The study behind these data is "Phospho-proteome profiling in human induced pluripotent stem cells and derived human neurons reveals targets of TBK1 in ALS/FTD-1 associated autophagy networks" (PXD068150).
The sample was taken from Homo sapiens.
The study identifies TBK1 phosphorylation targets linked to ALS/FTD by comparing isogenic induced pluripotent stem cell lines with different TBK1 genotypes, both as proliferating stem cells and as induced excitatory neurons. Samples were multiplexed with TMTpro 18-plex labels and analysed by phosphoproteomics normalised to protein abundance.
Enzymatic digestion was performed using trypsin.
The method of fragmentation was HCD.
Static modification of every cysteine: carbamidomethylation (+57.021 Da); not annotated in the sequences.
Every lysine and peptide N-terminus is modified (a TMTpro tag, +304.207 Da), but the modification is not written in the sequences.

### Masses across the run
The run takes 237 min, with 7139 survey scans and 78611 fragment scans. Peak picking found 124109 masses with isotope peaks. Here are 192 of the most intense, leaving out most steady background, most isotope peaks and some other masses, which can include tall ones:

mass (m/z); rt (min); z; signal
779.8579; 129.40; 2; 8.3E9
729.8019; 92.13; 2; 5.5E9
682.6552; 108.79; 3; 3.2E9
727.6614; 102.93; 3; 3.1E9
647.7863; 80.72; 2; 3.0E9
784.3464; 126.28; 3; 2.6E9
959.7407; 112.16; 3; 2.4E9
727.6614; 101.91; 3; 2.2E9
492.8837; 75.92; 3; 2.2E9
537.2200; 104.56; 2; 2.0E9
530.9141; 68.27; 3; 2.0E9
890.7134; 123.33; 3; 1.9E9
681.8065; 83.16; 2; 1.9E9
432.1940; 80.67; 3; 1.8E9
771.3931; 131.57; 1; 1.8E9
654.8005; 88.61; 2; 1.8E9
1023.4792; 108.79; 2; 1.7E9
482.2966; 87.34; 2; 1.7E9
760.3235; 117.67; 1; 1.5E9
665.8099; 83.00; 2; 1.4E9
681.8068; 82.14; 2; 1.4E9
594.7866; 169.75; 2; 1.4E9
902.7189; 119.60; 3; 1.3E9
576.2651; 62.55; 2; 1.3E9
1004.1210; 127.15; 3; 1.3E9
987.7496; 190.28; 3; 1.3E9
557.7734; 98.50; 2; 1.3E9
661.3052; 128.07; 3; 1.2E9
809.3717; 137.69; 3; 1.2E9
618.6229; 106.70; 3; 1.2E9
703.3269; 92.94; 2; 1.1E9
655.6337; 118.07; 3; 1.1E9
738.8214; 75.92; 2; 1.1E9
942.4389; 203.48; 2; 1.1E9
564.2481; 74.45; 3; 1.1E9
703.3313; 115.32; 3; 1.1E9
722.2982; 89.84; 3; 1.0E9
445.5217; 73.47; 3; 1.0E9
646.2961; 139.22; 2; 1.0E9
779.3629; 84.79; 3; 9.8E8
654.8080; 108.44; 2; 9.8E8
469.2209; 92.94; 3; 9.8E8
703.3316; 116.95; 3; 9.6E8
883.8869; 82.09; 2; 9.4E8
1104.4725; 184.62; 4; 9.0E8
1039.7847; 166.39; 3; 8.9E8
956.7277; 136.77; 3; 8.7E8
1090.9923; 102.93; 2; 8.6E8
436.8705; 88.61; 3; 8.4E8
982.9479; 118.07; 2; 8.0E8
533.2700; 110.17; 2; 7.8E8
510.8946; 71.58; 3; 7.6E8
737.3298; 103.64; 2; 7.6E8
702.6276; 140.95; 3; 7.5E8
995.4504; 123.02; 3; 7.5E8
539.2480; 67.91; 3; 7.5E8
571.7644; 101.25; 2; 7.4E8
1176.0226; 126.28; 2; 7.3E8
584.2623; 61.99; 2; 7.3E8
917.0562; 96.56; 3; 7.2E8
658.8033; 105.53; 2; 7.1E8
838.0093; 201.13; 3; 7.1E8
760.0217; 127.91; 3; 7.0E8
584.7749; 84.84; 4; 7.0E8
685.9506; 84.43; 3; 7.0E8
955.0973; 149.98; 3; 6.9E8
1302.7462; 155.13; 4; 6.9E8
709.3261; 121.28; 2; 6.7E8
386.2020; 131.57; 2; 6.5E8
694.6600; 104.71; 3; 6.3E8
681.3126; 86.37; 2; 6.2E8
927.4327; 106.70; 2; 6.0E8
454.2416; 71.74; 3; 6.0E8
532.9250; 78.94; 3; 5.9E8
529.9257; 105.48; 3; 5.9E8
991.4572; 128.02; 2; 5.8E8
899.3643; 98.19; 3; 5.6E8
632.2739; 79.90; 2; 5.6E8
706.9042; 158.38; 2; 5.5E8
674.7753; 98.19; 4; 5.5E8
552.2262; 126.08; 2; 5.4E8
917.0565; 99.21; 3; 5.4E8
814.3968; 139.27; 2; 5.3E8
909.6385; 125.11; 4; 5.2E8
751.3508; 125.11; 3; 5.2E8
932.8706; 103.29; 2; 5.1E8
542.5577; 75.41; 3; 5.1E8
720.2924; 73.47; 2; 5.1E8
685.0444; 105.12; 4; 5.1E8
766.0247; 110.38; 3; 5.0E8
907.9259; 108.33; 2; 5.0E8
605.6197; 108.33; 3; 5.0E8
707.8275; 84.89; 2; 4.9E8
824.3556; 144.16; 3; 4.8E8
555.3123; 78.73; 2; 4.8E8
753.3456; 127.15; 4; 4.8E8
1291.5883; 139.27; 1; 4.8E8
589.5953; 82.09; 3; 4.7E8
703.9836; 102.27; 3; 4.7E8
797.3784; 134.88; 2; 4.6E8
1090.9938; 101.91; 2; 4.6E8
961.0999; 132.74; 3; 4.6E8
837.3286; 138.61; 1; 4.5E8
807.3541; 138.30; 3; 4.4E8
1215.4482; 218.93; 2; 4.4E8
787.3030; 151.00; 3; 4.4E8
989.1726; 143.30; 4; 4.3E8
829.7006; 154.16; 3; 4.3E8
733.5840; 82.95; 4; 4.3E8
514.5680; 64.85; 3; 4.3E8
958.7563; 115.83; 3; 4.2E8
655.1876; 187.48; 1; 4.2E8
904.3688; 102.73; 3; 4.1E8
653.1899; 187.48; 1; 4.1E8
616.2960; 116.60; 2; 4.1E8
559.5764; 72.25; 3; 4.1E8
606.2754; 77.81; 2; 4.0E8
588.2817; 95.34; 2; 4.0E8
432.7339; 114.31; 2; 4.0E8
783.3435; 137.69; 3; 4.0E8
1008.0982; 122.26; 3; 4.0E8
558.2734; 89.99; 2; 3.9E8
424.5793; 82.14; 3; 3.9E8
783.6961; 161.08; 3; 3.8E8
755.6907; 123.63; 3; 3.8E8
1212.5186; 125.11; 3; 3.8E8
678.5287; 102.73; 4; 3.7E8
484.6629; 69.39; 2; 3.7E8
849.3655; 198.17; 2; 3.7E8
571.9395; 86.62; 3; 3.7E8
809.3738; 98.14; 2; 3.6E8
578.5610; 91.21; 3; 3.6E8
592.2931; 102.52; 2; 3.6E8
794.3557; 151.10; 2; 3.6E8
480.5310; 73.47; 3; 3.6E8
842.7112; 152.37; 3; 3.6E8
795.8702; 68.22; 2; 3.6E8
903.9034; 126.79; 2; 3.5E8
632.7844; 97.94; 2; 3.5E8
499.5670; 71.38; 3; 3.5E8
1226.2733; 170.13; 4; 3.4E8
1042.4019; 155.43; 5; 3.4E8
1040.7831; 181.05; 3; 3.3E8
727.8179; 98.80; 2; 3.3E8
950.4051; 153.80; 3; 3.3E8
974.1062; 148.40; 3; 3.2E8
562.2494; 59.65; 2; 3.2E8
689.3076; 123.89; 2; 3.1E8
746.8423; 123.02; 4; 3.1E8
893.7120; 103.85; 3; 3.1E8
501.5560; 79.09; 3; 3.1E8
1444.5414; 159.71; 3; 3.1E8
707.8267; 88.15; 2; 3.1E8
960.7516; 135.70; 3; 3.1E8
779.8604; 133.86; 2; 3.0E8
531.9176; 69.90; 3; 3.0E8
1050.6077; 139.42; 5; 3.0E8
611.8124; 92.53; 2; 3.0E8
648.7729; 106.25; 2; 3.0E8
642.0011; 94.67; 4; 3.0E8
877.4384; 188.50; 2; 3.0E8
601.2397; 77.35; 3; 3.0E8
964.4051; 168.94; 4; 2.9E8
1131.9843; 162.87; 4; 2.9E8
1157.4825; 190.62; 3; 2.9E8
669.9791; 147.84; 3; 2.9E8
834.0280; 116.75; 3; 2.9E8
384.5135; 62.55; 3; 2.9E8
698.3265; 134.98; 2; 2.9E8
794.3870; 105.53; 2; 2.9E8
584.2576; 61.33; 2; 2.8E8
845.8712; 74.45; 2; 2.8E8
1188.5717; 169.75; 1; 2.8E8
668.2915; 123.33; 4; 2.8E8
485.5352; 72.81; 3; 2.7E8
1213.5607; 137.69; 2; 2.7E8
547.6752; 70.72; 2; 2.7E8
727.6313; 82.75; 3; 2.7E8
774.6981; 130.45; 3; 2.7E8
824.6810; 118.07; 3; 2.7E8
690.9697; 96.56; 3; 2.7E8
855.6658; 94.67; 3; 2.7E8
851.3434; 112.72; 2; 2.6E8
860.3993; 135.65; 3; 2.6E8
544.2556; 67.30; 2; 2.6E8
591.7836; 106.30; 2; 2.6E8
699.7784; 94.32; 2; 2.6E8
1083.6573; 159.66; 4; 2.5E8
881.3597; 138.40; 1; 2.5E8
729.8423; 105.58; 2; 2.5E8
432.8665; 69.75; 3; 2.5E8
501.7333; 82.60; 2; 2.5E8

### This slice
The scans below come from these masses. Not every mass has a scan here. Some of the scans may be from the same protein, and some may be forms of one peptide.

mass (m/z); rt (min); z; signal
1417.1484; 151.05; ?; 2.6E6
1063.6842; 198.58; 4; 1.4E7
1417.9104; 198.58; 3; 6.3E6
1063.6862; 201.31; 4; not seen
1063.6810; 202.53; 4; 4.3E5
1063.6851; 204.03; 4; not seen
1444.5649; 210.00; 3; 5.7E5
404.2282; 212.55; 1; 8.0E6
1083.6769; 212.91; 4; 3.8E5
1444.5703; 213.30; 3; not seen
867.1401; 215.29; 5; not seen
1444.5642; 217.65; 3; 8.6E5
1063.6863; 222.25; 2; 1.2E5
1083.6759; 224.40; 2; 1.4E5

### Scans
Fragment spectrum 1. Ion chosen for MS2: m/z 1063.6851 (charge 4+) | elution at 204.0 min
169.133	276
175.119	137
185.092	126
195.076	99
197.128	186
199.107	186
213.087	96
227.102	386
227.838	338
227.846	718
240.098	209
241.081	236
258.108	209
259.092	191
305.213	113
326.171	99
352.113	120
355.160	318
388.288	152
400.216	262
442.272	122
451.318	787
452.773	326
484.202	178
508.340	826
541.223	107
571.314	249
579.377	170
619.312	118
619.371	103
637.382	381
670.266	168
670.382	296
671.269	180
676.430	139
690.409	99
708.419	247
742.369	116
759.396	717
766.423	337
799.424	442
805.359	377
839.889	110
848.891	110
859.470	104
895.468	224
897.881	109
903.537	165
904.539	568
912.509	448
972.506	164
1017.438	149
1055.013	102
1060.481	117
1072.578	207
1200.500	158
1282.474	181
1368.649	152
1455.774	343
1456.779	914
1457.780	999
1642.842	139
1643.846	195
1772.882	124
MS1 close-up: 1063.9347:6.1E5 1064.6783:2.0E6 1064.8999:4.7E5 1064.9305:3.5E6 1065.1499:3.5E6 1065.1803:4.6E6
Proposed peptides: unassigned

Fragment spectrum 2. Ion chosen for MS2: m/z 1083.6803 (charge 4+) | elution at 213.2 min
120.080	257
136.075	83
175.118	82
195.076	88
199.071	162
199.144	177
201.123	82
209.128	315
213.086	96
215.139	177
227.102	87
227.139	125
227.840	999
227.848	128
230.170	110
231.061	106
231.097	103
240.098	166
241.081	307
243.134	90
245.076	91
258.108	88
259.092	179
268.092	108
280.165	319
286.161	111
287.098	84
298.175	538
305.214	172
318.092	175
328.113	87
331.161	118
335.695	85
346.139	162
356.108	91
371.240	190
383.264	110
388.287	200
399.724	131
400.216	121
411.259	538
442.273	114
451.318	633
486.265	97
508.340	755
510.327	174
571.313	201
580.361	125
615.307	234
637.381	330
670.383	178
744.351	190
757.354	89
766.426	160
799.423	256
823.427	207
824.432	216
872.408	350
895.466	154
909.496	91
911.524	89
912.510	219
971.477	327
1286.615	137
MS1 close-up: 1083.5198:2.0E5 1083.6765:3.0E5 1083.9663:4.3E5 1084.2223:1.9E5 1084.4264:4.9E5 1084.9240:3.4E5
Proposed peptides: no reliable match

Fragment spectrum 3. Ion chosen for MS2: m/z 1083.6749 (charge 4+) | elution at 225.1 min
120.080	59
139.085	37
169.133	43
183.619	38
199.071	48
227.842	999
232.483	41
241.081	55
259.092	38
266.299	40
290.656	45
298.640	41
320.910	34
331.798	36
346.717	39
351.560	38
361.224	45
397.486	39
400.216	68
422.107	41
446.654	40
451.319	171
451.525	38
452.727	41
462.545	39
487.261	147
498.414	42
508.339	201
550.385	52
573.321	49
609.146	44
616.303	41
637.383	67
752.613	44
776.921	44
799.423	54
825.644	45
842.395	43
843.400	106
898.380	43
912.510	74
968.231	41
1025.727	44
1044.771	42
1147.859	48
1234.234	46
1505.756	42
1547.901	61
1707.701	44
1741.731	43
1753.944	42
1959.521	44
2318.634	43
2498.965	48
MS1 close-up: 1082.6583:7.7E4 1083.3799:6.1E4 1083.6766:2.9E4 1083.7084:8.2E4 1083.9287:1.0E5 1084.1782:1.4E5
Proposed peptides: none found

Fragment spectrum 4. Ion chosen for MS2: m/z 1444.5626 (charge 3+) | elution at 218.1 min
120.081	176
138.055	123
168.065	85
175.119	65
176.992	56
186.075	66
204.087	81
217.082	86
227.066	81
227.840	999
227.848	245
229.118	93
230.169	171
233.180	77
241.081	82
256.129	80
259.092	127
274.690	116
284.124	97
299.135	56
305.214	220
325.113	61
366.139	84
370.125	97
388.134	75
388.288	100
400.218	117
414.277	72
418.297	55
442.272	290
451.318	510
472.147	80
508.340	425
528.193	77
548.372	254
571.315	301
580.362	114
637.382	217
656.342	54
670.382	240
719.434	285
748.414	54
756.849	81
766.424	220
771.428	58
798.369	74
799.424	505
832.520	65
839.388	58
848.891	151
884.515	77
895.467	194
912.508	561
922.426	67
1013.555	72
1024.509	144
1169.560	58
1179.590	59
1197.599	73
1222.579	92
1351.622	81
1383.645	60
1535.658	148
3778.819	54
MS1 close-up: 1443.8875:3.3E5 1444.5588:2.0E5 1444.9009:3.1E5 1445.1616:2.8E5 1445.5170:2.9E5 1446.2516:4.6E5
Proposed peptides:
* HEVEITS(ph)DGM(ox)ETTFIDS(ph)VEDS(ph)ES(ph)EEEEEGK	very weak, 15%
* HEVEITS(ph)DGM(ox)ETT(ph)FIDSVEDS(ph)ES(ph)EEEEEGK	very weak, 15%
* HEVEITS(ph)DGM(ox)ET(ph)TFIDSVEDS(ph)ES(ph)EEEEEGK	very weak, 15%
* HEVEITS(ph)DGM(ox)ETT(ph)FIDS(ph)VEDSES(ph)EEEEEGK	very weak, 10%
Peak annotations for the leading candidate:
imm(F): 120.081
internal-EV: 229.118
internal-EE-H2O: 241.081
internal-EE: 259.092
cleaved tag: 305.214
internal-EEE-H2O: 370.125
internal-EEE: 388.134
b(4)(2+): 400.218
a(1): 414.277
b(1): 442.272
y(1): 451.318
y(2): 508.340
b(2): 571.315
y(3): 637.382
b(3): 670.382
y(4)-H2O: 748.414
y(4): 766.424
a(4): 771.428
b(4): 799.424
a(5): 884.515
y(5): 895.467
b(5): 912.508
b(6): 1013.555
y(6): 1024.509
b(8)-H3PO4: 1197.599
y(8)-H3PO4: 1222.579
y(9)-H3PO4: 1351.622

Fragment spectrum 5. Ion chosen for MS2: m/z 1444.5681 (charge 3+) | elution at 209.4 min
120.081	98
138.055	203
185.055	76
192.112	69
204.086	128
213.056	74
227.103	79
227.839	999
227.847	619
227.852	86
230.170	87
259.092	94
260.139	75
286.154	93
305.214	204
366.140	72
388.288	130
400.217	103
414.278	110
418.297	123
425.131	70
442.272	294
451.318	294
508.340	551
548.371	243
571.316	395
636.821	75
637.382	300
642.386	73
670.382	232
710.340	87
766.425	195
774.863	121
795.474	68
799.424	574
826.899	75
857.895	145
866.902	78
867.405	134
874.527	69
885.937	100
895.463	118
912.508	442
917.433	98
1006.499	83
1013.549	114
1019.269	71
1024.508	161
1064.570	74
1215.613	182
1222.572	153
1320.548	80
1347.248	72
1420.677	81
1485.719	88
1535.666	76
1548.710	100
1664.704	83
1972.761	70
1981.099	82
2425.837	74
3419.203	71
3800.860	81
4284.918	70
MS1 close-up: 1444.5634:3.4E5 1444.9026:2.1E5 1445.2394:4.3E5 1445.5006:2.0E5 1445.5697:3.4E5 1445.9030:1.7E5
Proposed peptides:
* HEVEITSDGM(ox)ETT(ph)FIDS(ph)VEDS(ph)ES(ph)EEEEEGK	weak, 55%
* HEVEITSDGM(ox)ET(ph)TFIDS(ph)VEDS(ph)ES(ph)EEEEEGK	very weak, 35%
Peak annotations for the leading candidate:
imm(F): 120.081
internal-EE: 259.092
cleaved tag: 305.214
b(4)(2+): 400.217
a(1): 414.278
b(1): 442.272
y(1): 451.318
y(2): 508.340
b(2): 571.316
b(9)(2+): 636.821
y(3): 637.382
a(3): 642.386
b(3): 670.382
b(10)(2+): 710.340
y(4): 766.425
b(11)(2+): 774.863
b(4): 799.424
b(13)-H3PO4(2+): 866.902
b(13)-H3PO4(2+)+i: 867.405
y(5): 895.463
b(5): 912.508
y(6)-H2O: 1006.499
b(6): 1013.549
y(6): 1024.508
b(8): 1215.613
y(8)-H3PO4: 1222.572
y(8): 1320.548
b(11): 1548.710
b(25)-H2O: 3419.203

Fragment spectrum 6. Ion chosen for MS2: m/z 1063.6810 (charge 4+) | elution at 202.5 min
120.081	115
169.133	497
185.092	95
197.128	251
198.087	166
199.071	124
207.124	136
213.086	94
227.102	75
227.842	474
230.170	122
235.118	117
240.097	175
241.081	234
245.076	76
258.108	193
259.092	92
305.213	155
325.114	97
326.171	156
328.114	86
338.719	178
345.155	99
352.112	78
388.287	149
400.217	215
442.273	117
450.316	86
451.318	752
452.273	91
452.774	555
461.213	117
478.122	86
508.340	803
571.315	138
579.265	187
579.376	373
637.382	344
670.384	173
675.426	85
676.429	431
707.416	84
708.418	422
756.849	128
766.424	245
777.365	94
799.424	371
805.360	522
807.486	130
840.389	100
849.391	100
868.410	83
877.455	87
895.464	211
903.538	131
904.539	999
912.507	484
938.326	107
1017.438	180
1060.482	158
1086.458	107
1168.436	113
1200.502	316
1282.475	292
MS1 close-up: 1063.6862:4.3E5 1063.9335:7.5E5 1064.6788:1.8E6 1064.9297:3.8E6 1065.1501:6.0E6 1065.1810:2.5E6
Proposed peptides: no reliable match

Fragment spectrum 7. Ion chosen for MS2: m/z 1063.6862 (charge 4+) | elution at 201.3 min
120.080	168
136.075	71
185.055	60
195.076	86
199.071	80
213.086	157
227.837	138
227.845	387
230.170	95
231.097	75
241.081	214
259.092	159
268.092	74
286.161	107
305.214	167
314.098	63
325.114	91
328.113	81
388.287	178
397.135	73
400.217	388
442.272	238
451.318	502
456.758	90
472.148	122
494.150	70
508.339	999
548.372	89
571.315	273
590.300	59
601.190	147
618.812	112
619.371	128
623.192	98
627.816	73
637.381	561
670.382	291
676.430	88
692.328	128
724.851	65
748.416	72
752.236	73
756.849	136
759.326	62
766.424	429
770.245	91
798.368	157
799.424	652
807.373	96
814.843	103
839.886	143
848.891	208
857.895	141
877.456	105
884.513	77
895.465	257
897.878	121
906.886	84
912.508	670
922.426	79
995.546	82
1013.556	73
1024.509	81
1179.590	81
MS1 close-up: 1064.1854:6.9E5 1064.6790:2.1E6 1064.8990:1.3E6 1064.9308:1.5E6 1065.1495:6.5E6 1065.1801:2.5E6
Proposed peptides:
* HEVEITS(ph)DGM(ox)ET(ph)TFIDS(ph)VEDSESEEEEEGK	very weak, 20%
* HEVEITS(ph)DGM(ox)ETT(ph)FIDS(ph)VEDSESEEEEEGK	very weak, 20%
* HEVEITS(ph)DGM(ox)ET(ph)TFIDSVEDS(ph)ESEEEEEGK	very weak, 15%
* HEVEITS(ph)DGM(ox)ETT(ph)FIDSVEDS(ph)ESEEEEEGK	very weak, 15%
Peak annotations for the leading candidate:
imm(F): 120.080
internal-EE-CO: 231.097
internal-EE-H2O: 241.081
internal-EE: 259.092
b(2)(2+): 286.161
cleaved tag: 305.214
b(4)(2+): 400.217
b(1): 442.272
y(1): 451.318
b(5)(2+): 456.758
y(2): 508.339
b(2): 571.315
y(3)-H2O: 619.371
b(9)-H3PO4(2+): 627.816
y(3): 637.381
b(3): 670.382
y(4)-H2O: 748.416
y(4): 766.424
b(4): 799.424
b(11)(2+): 814.843
y(5)-H2O: 877.456
a(5): 884.513
y(5): 895.465
b(13)-H3PO4(2+): 906.886
b(5): 912.508
b(6)-H2O: 995.546
b(6): 1013.556
y(6): 1024.509

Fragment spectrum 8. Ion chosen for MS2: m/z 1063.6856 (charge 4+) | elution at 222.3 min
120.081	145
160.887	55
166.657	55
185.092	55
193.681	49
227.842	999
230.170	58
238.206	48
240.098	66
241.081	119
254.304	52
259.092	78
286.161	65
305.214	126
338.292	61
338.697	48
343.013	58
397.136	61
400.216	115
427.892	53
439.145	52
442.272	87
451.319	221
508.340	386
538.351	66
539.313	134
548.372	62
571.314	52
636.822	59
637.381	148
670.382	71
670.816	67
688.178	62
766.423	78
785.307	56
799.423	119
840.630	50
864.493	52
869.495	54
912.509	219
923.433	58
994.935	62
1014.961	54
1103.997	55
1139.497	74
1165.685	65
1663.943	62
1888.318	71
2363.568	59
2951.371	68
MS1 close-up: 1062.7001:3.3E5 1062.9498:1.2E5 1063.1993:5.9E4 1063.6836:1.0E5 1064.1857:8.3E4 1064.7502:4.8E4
Proposed peptides:
* HEVEITSDGM(ox)ETTFIDS(ph)VEDS(ph)ES(ph)EEEEEGK	very weak, 10%
* HEVEITSDGM(ox)ETT(ph)FIDS(ph)VEDS(ph)ESEEEEEGK	very weak, 5%
* HEVEITSDGM(ox)ET(ph)TFIDS(ph)VEDS(ph)ESEEEEEGK	very weak, 5%
* HEVEITSDGM(ox)ETT(ph)FIDSVEDS(ph)ES(ph)EEEEEGK	very weak, 5%
Peak annotations for the leading candidate:
imm(F): 120.081
b(2)(2+): 286.161
cleaved tag: 305.214
b(4)(2+): 400.216
b(1): 442.272
y(1): 451.319
y(2): 508.340
b(2): 571.314
b(9)(2+): 636.822
y(3): 637.381
b(3): 670.382
y(4): 766.423
b(4): 799.423
b(5): 912.509

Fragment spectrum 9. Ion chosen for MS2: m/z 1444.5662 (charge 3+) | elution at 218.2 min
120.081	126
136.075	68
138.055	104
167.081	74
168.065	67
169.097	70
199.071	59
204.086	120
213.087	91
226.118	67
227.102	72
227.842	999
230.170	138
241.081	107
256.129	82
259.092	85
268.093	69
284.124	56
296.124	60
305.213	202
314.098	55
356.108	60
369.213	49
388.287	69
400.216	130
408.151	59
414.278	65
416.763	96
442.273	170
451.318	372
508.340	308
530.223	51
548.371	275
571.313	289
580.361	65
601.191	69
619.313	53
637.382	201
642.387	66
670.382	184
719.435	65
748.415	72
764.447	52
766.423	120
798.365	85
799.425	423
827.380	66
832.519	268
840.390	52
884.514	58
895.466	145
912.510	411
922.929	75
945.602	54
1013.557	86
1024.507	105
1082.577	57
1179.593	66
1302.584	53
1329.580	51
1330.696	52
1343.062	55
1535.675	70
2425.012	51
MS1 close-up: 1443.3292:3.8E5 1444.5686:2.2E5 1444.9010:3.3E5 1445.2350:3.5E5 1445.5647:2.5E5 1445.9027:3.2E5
Proposed peptides:
* HEVEITS(ph)DGM(ox)ET(ph)TFIDSVEDS(ph)ES(ph)EEEEEGK	very weak, 10%
* HEVEITS(ph)DGM(ox)ET(ph)TFIDS(ph)VEDS(ph)ESEEEEEGK	very weak, 10%
* HEVEITS(ph)DGM(ox)ET(ph)T(ph)FIDS(ph)VEDSESEEEEEGK	very weak, 10%
* HEVEITS(ph)DGM(ox)ET(ph)TFIDS(ph)VEDSES(ph)EEEEEGK	very weak, 10%
Peak annotations for the leading candidate:
imm(F): 120.081
internal-EE-H2O: 241.081
internal-EE: 259.092
cleaved tag: 305.213
b(4)(2+): 400.216
a(1): 414.278
b(1): 442.273
y(1): 451.318
y(2): 508.340
b(2): 571.313
y(3): 637.382
a(3): 642.387
b(3): 670.382
y(4)-H2O: 748.415
y(4): 766.423
b(4): 799.425
a(5): 884.514
y(5): 895.466
b(5): 912.510
b(6): 1013.557
y(6): 1024.507
b(7)-H3PO4: 1082.577
y(18)-H3PO4: 2425.012

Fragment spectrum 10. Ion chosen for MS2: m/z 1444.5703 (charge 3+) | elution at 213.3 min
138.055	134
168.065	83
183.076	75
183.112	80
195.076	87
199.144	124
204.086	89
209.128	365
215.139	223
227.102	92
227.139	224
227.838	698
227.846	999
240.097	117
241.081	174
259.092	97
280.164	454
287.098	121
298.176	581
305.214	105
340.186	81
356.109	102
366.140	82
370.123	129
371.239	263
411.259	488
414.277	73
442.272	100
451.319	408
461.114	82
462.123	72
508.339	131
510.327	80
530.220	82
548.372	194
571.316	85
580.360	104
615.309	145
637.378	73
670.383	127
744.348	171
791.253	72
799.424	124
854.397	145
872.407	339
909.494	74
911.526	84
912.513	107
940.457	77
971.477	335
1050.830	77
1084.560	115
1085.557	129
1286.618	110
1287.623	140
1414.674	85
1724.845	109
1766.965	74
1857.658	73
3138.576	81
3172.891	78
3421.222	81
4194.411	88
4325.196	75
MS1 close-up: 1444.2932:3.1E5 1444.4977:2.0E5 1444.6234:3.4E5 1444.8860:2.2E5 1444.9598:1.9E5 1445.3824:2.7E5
Proposed peptides: unassigned

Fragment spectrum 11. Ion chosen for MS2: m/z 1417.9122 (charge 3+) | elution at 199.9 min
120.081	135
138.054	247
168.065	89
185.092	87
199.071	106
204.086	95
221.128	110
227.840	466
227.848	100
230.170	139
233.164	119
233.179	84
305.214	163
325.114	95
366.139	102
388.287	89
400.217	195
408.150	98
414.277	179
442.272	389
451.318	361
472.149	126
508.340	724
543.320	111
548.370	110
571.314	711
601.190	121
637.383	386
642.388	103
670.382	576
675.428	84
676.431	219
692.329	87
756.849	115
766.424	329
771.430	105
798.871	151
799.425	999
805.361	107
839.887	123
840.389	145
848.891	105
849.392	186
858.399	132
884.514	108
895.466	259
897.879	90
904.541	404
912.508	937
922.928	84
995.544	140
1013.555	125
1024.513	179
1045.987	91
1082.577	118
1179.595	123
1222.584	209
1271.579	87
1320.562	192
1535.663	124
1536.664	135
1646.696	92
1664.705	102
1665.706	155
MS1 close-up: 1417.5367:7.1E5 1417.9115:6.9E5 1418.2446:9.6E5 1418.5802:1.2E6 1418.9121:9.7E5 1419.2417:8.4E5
Proposed peptides:
* HEVEITSDGM(ox)ETTFIDS(ph)VEDS(ph)ES(ph)EEEEEGK	very weak, 10%
* HEVEITS(ph)DGM(ox)ETTFIDSVEDS(ph)ES(ph)EEEEEGK	very weak, 10%
* HEVEITS(ph)DGM(ox)ETTFIDS(ph)VEDSES(ph)EEEEEGK	very weak, 10%
* HEVEITSDGM(ox)ETT(ph)FIDSVEDS(ph)ES(ph)EEEEEGK	very weak, 5%
Peak annotations for the leading candidate:
imm(F): 120.081
cleaved tag: 305.214
b(4)(2+): 400.217
a(1): 414.277
b(1): 442.272
y(1): 451.318
y(2): 508.340
a(2): 543.320
b(2): 571.314
y(3): 637.383
a(3): 642.388
b(3): 670.382
y(4): 766.424
a(4): 771.430
b(4): 799.425
a(5): 884.514
y(5): 895.466
b(5): 912.508
b(6)-H2O: 995.544
b(6): 1013.555
y(6): 1024.513
b(7)-H2O: 1082.577

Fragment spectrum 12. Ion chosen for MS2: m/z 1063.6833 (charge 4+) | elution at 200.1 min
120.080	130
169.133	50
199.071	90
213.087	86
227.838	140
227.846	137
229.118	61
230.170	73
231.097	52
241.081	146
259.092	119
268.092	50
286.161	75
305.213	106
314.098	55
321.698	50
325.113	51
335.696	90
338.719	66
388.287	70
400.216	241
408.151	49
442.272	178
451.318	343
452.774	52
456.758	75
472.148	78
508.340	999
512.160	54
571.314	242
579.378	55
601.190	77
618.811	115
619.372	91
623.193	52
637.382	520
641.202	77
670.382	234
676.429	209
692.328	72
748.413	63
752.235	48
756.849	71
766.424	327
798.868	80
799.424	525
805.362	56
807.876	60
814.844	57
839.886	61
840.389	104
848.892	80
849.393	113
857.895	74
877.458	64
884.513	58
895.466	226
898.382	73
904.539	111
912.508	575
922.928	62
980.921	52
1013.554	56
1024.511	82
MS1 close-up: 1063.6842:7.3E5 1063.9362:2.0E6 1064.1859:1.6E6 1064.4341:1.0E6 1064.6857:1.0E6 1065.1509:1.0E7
Proposed peptides:
* HEVEITS(ph)DGM(ox)ETTFIDS(ph)VEDS(ph)ESEEEEEGK	very weak, 10%
* HEVEITS(ph)DGM(ox)ETT(ph)FIDS(ph)VEDSESEEEEEGK	very weak, 10%
* HEVEITS(ph)DGM(ox)ET(ph)TFIDS(ph)VEDSESEEEEEGK	very weak, 10%
* HEVEITS(ph)DGM(ox)ETTFIDSVEDS(ph)ES(ph)EEEEEGK	very weak, 5%
Peak annotations for the leading candidate:
imm(F): 120.080
internal-ET-H2O: 213.087
internal-EV: 229.118
internal-ET: 231.097
internal-EE-H2O: 241.081
internal-EE: 259.092
b(2)(2+): 286.161
cleaved tag: 305.213
b(3)(2+): 335.696
b(4)(2+): 400.216
b(1): 442.272
y(1): 451.318
b(5)(2+): 456.758
y(2): 508.340
b(2): 571.314
y(3)-H2O: 619.372
y(3): 637.382
b(3): 670.382
y(4)-H2O: 748.413
y(4): 766.424
b(4): 799.424
b(11)(2+): 814.844
y(5)-H2O: 877.458
a(5): 884.513
y(5): 895.466
b(5): 912.508
b(6): 1013.554
y(6): 1024.511

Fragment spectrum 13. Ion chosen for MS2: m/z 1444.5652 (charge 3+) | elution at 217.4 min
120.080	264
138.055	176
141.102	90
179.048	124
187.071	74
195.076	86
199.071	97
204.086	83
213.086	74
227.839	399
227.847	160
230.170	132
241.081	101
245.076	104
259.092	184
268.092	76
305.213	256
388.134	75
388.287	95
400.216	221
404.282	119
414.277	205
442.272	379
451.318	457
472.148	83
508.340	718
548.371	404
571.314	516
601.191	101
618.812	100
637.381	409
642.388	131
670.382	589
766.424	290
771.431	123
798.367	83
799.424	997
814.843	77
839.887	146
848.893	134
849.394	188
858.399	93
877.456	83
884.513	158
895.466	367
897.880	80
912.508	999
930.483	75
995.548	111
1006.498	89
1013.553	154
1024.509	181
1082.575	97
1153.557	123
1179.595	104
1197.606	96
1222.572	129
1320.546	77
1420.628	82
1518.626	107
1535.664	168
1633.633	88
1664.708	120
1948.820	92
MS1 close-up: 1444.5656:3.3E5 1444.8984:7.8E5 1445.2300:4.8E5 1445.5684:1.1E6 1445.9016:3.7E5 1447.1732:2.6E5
Proposed peptides:
* HEVEITS(ph)DGM(ox)ETTFIDS(ph)VEDS(ph)ES(ph)EEEEEGK	very weak, 35%
* HEVEITS(ph)DGM(ox)ETT(ph)FIDSVEDS(ph)ES(ph)EEEEEGK	very weak, 25%
* HEVEITS(ph)DGM(ox)ET(ph)TFIDSVEDS(ph)ES(ph)EEEEEGK	very weak, 20%
Peak annotations for the leading candidate:
imm(F): 120.080
internal-EG: 187.071
internal-EE-H2O: 241.081
internal-ED: 245.076
internal-EE: 259.092
cleaved tag: 305.213
internal-EEE: 388.134
b(4)(2+): 400.216
a(1): 414.277
b(1): 442.272
y(1): 451.318
y(2): 508.340
b(2): 571.314
y(3): 637.381
a(3): 642.388
b(3): 670.382
y(4): 766.424
a(4): 771.431
b(4): 799.424
b(11)(2+): 814.843
y(5)-H2O: 877.456
a(5): 884.513
y(5): 895.466
b(5): 912.508
b(6)-H2O: 995.548
y(6)-H2O: 1006.498
b(6): 1013.553
y(6): 1024.509
b(7)-H3PO4: 1082.575
y(7): 1153.557
b(8)-H3PO4: 1197.606
y(8)-H3PO4: 1222.572
y(8): 1320.546
y(11)-H3PO4: 1633.633

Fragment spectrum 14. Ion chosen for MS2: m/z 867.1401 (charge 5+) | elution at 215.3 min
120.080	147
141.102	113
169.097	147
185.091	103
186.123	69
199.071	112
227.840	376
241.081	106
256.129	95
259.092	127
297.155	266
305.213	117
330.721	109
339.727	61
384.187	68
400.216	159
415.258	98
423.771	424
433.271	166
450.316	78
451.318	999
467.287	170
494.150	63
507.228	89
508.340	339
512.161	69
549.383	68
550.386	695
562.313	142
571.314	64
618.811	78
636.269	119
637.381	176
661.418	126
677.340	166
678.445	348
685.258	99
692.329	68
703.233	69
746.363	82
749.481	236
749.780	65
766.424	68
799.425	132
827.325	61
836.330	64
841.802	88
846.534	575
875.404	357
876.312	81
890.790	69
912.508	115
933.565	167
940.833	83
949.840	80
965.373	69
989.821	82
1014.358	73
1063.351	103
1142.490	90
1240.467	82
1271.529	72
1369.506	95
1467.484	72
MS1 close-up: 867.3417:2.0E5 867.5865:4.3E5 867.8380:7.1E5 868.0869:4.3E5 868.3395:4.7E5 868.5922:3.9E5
Proposed peptides: unidentified

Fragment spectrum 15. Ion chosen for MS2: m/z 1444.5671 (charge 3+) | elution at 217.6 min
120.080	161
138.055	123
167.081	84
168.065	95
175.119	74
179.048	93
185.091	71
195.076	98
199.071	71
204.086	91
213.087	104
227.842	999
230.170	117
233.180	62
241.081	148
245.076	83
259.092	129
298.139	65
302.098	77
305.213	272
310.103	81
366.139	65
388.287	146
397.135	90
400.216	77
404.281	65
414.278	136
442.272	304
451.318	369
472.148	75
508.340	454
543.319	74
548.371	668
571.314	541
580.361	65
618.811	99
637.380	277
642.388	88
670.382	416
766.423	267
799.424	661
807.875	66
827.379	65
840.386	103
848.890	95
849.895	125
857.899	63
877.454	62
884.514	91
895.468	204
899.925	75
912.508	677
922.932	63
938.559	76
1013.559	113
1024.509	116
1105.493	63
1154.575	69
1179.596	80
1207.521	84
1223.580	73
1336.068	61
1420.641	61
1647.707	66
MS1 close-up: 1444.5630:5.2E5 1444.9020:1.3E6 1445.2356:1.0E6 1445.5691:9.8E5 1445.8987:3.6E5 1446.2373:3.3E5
Proposed peptides:
* HEVEITS(ph)DGM(ox)ETTFIDS(ph)VEDS(ph)ES(ph)EEEEEGK	very weak, 10%
* HEVEITS(ph)DGM(ox)ETT(ph)FIDSVEDS(ph)ES(ph)EEEEEGK	very weak, 10%
* HEVEITS(ph)DGM(ox)ET(ph)TFIDSVEDS(ph)ES(ph)EEEEEGK	very weak, 10%
* HEVEITS(ph)DGM(ox)ETT(ph)FIDS(ph)VEDS(ph)ESEEEEEGK	very weak, 5%
Peak annotations for the leading candidate:
imm(F): 120.080
internal-EE-H2O: 241.081
internal-ED: 245.076
internal-EE: 259.092
cleaved tag: 305.213
b(4)(2+): 400.216
a(1): 414.278
b(1): 442.272
y(1): 451.318
y(2): 508.340
a(2): 543.319
b(2): 571.314
y(3): 637.380
a(3): 642.388
b(3): 670.382
y(4): 766.423
b(4): 799.424
y(5)-H2O: 877.454
a(5): 884.514
y(5): 895.468
b(5): 912.508
b(6): 1013.559
y(6): 1024.509

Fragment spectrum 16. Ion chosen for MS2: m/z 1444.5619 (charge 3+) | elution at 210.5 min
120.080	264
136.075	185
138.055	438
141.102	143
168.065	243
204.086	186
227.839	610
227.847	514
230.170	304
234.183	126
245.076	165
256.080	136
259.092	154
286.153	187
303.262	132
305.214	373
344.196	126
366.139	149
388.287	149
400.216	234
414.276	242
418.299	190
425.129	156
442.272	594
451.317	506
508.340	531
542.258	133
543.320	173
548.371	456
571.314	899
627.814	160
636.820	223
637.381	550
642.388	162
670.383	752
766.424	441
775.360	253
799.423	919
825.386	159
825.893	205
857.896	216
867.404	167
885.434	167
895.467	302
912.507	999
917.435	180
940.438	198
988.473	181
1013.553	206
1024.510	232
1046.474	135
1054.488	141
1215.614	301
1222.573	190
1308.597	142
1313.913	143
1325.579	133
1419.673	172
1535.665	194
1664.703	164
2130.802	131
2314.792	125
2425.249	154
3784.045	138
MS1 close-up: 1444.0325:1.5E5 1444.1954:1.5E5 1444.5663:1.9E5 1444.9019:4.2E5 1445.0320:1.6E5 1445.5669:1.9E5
Proposed peptides:
* HEVEITSDGM(ox)ETT(ph)FIDS(ph)VEDS(ph)ES(ph)EEEEEGK	strong, 85%
* HEVEITSDGM(ox)ET(ph)TFIDS(ph)VEDS(ph)ES(ph)EEEEEGK	very weak, 10%
Peak annotations for the leading candidate:
imm(F): 120.080
internal-ED: 245.076
internal-EE: 259.092
cleaved tag: 305.214
b(4)(2+): 400.216
a(1): 414.276
b(1): 442.272
y(1): 451.317
y(2): 508.340
a(2): 543.320
b(2): 571.314
b(9)-H2O(2+): 627.814
b(9)(2+): 636.820
y(3): 637.381
a(3): 642.388
b(3): 670.383
y(4): 766.424
b(4): 799.423
b(12)(2+): 825.386
b(12)(2+)+i: 825.893
y(5): 895.467
b(5): 912.507
b(14)-H3PO4(2+): 940.438
b(6): 1013.553
y(6): 1024.510
b(16)-H3PO4(2+): 1054.488
b(8): 1215.614
y(8)-H3PO4: 1222.573
b(10): 1419.673

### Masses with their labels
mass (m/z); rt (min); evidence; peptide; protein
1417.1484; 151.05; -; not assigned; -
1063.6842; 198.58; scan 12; HEVEITS(ph)DGM(ox)ETTFIDS(ph)VEDS(ph)ESEEEEEGK (only a guess); L1TD1, if the peptide is right
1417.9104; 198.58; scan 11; HEVEITSDGM(ox)ETTFIDS(ph)VEDS(ph)ES(ph)EEEEEGK (only a guess); L1TD1, if the peptide is right
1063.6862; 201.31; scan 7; HEVEITS(ph)DGM(ox)ET(ph)TFIDS(ph)VEDSESEEEEEGK (only a guess); L1TD1, if the peptide is right
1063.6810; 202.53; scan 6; not assigned; -
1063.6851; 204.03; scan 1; not assigned; -
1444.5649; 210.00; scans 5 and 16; HEVEITSDGM(ox)ETT(ph)FIDS(ph)VEDS(ph)ES(ph)EEEEEGK (site uncertain); L1TD1
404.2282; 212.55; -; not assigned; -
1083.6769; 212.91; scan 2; not assigned; -
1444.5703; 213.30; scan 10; not assigned; -
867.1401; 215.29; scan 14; not assigned; -
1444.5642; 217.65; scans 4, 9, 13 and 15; HEVEITS(ph)DGM(ox)ETTFIDS(ph)VEDS(ph)ES(ph)EEEEEGK (site uncertain); L1TD1
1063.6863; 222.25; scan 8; HEVEITSDGM(ox)ETTFIDS(ph)VEDS(ph)ES(ph)EEEEEGK (only a guess); L1TD1, if the peptide is right
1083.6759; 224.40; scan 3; not assigned; -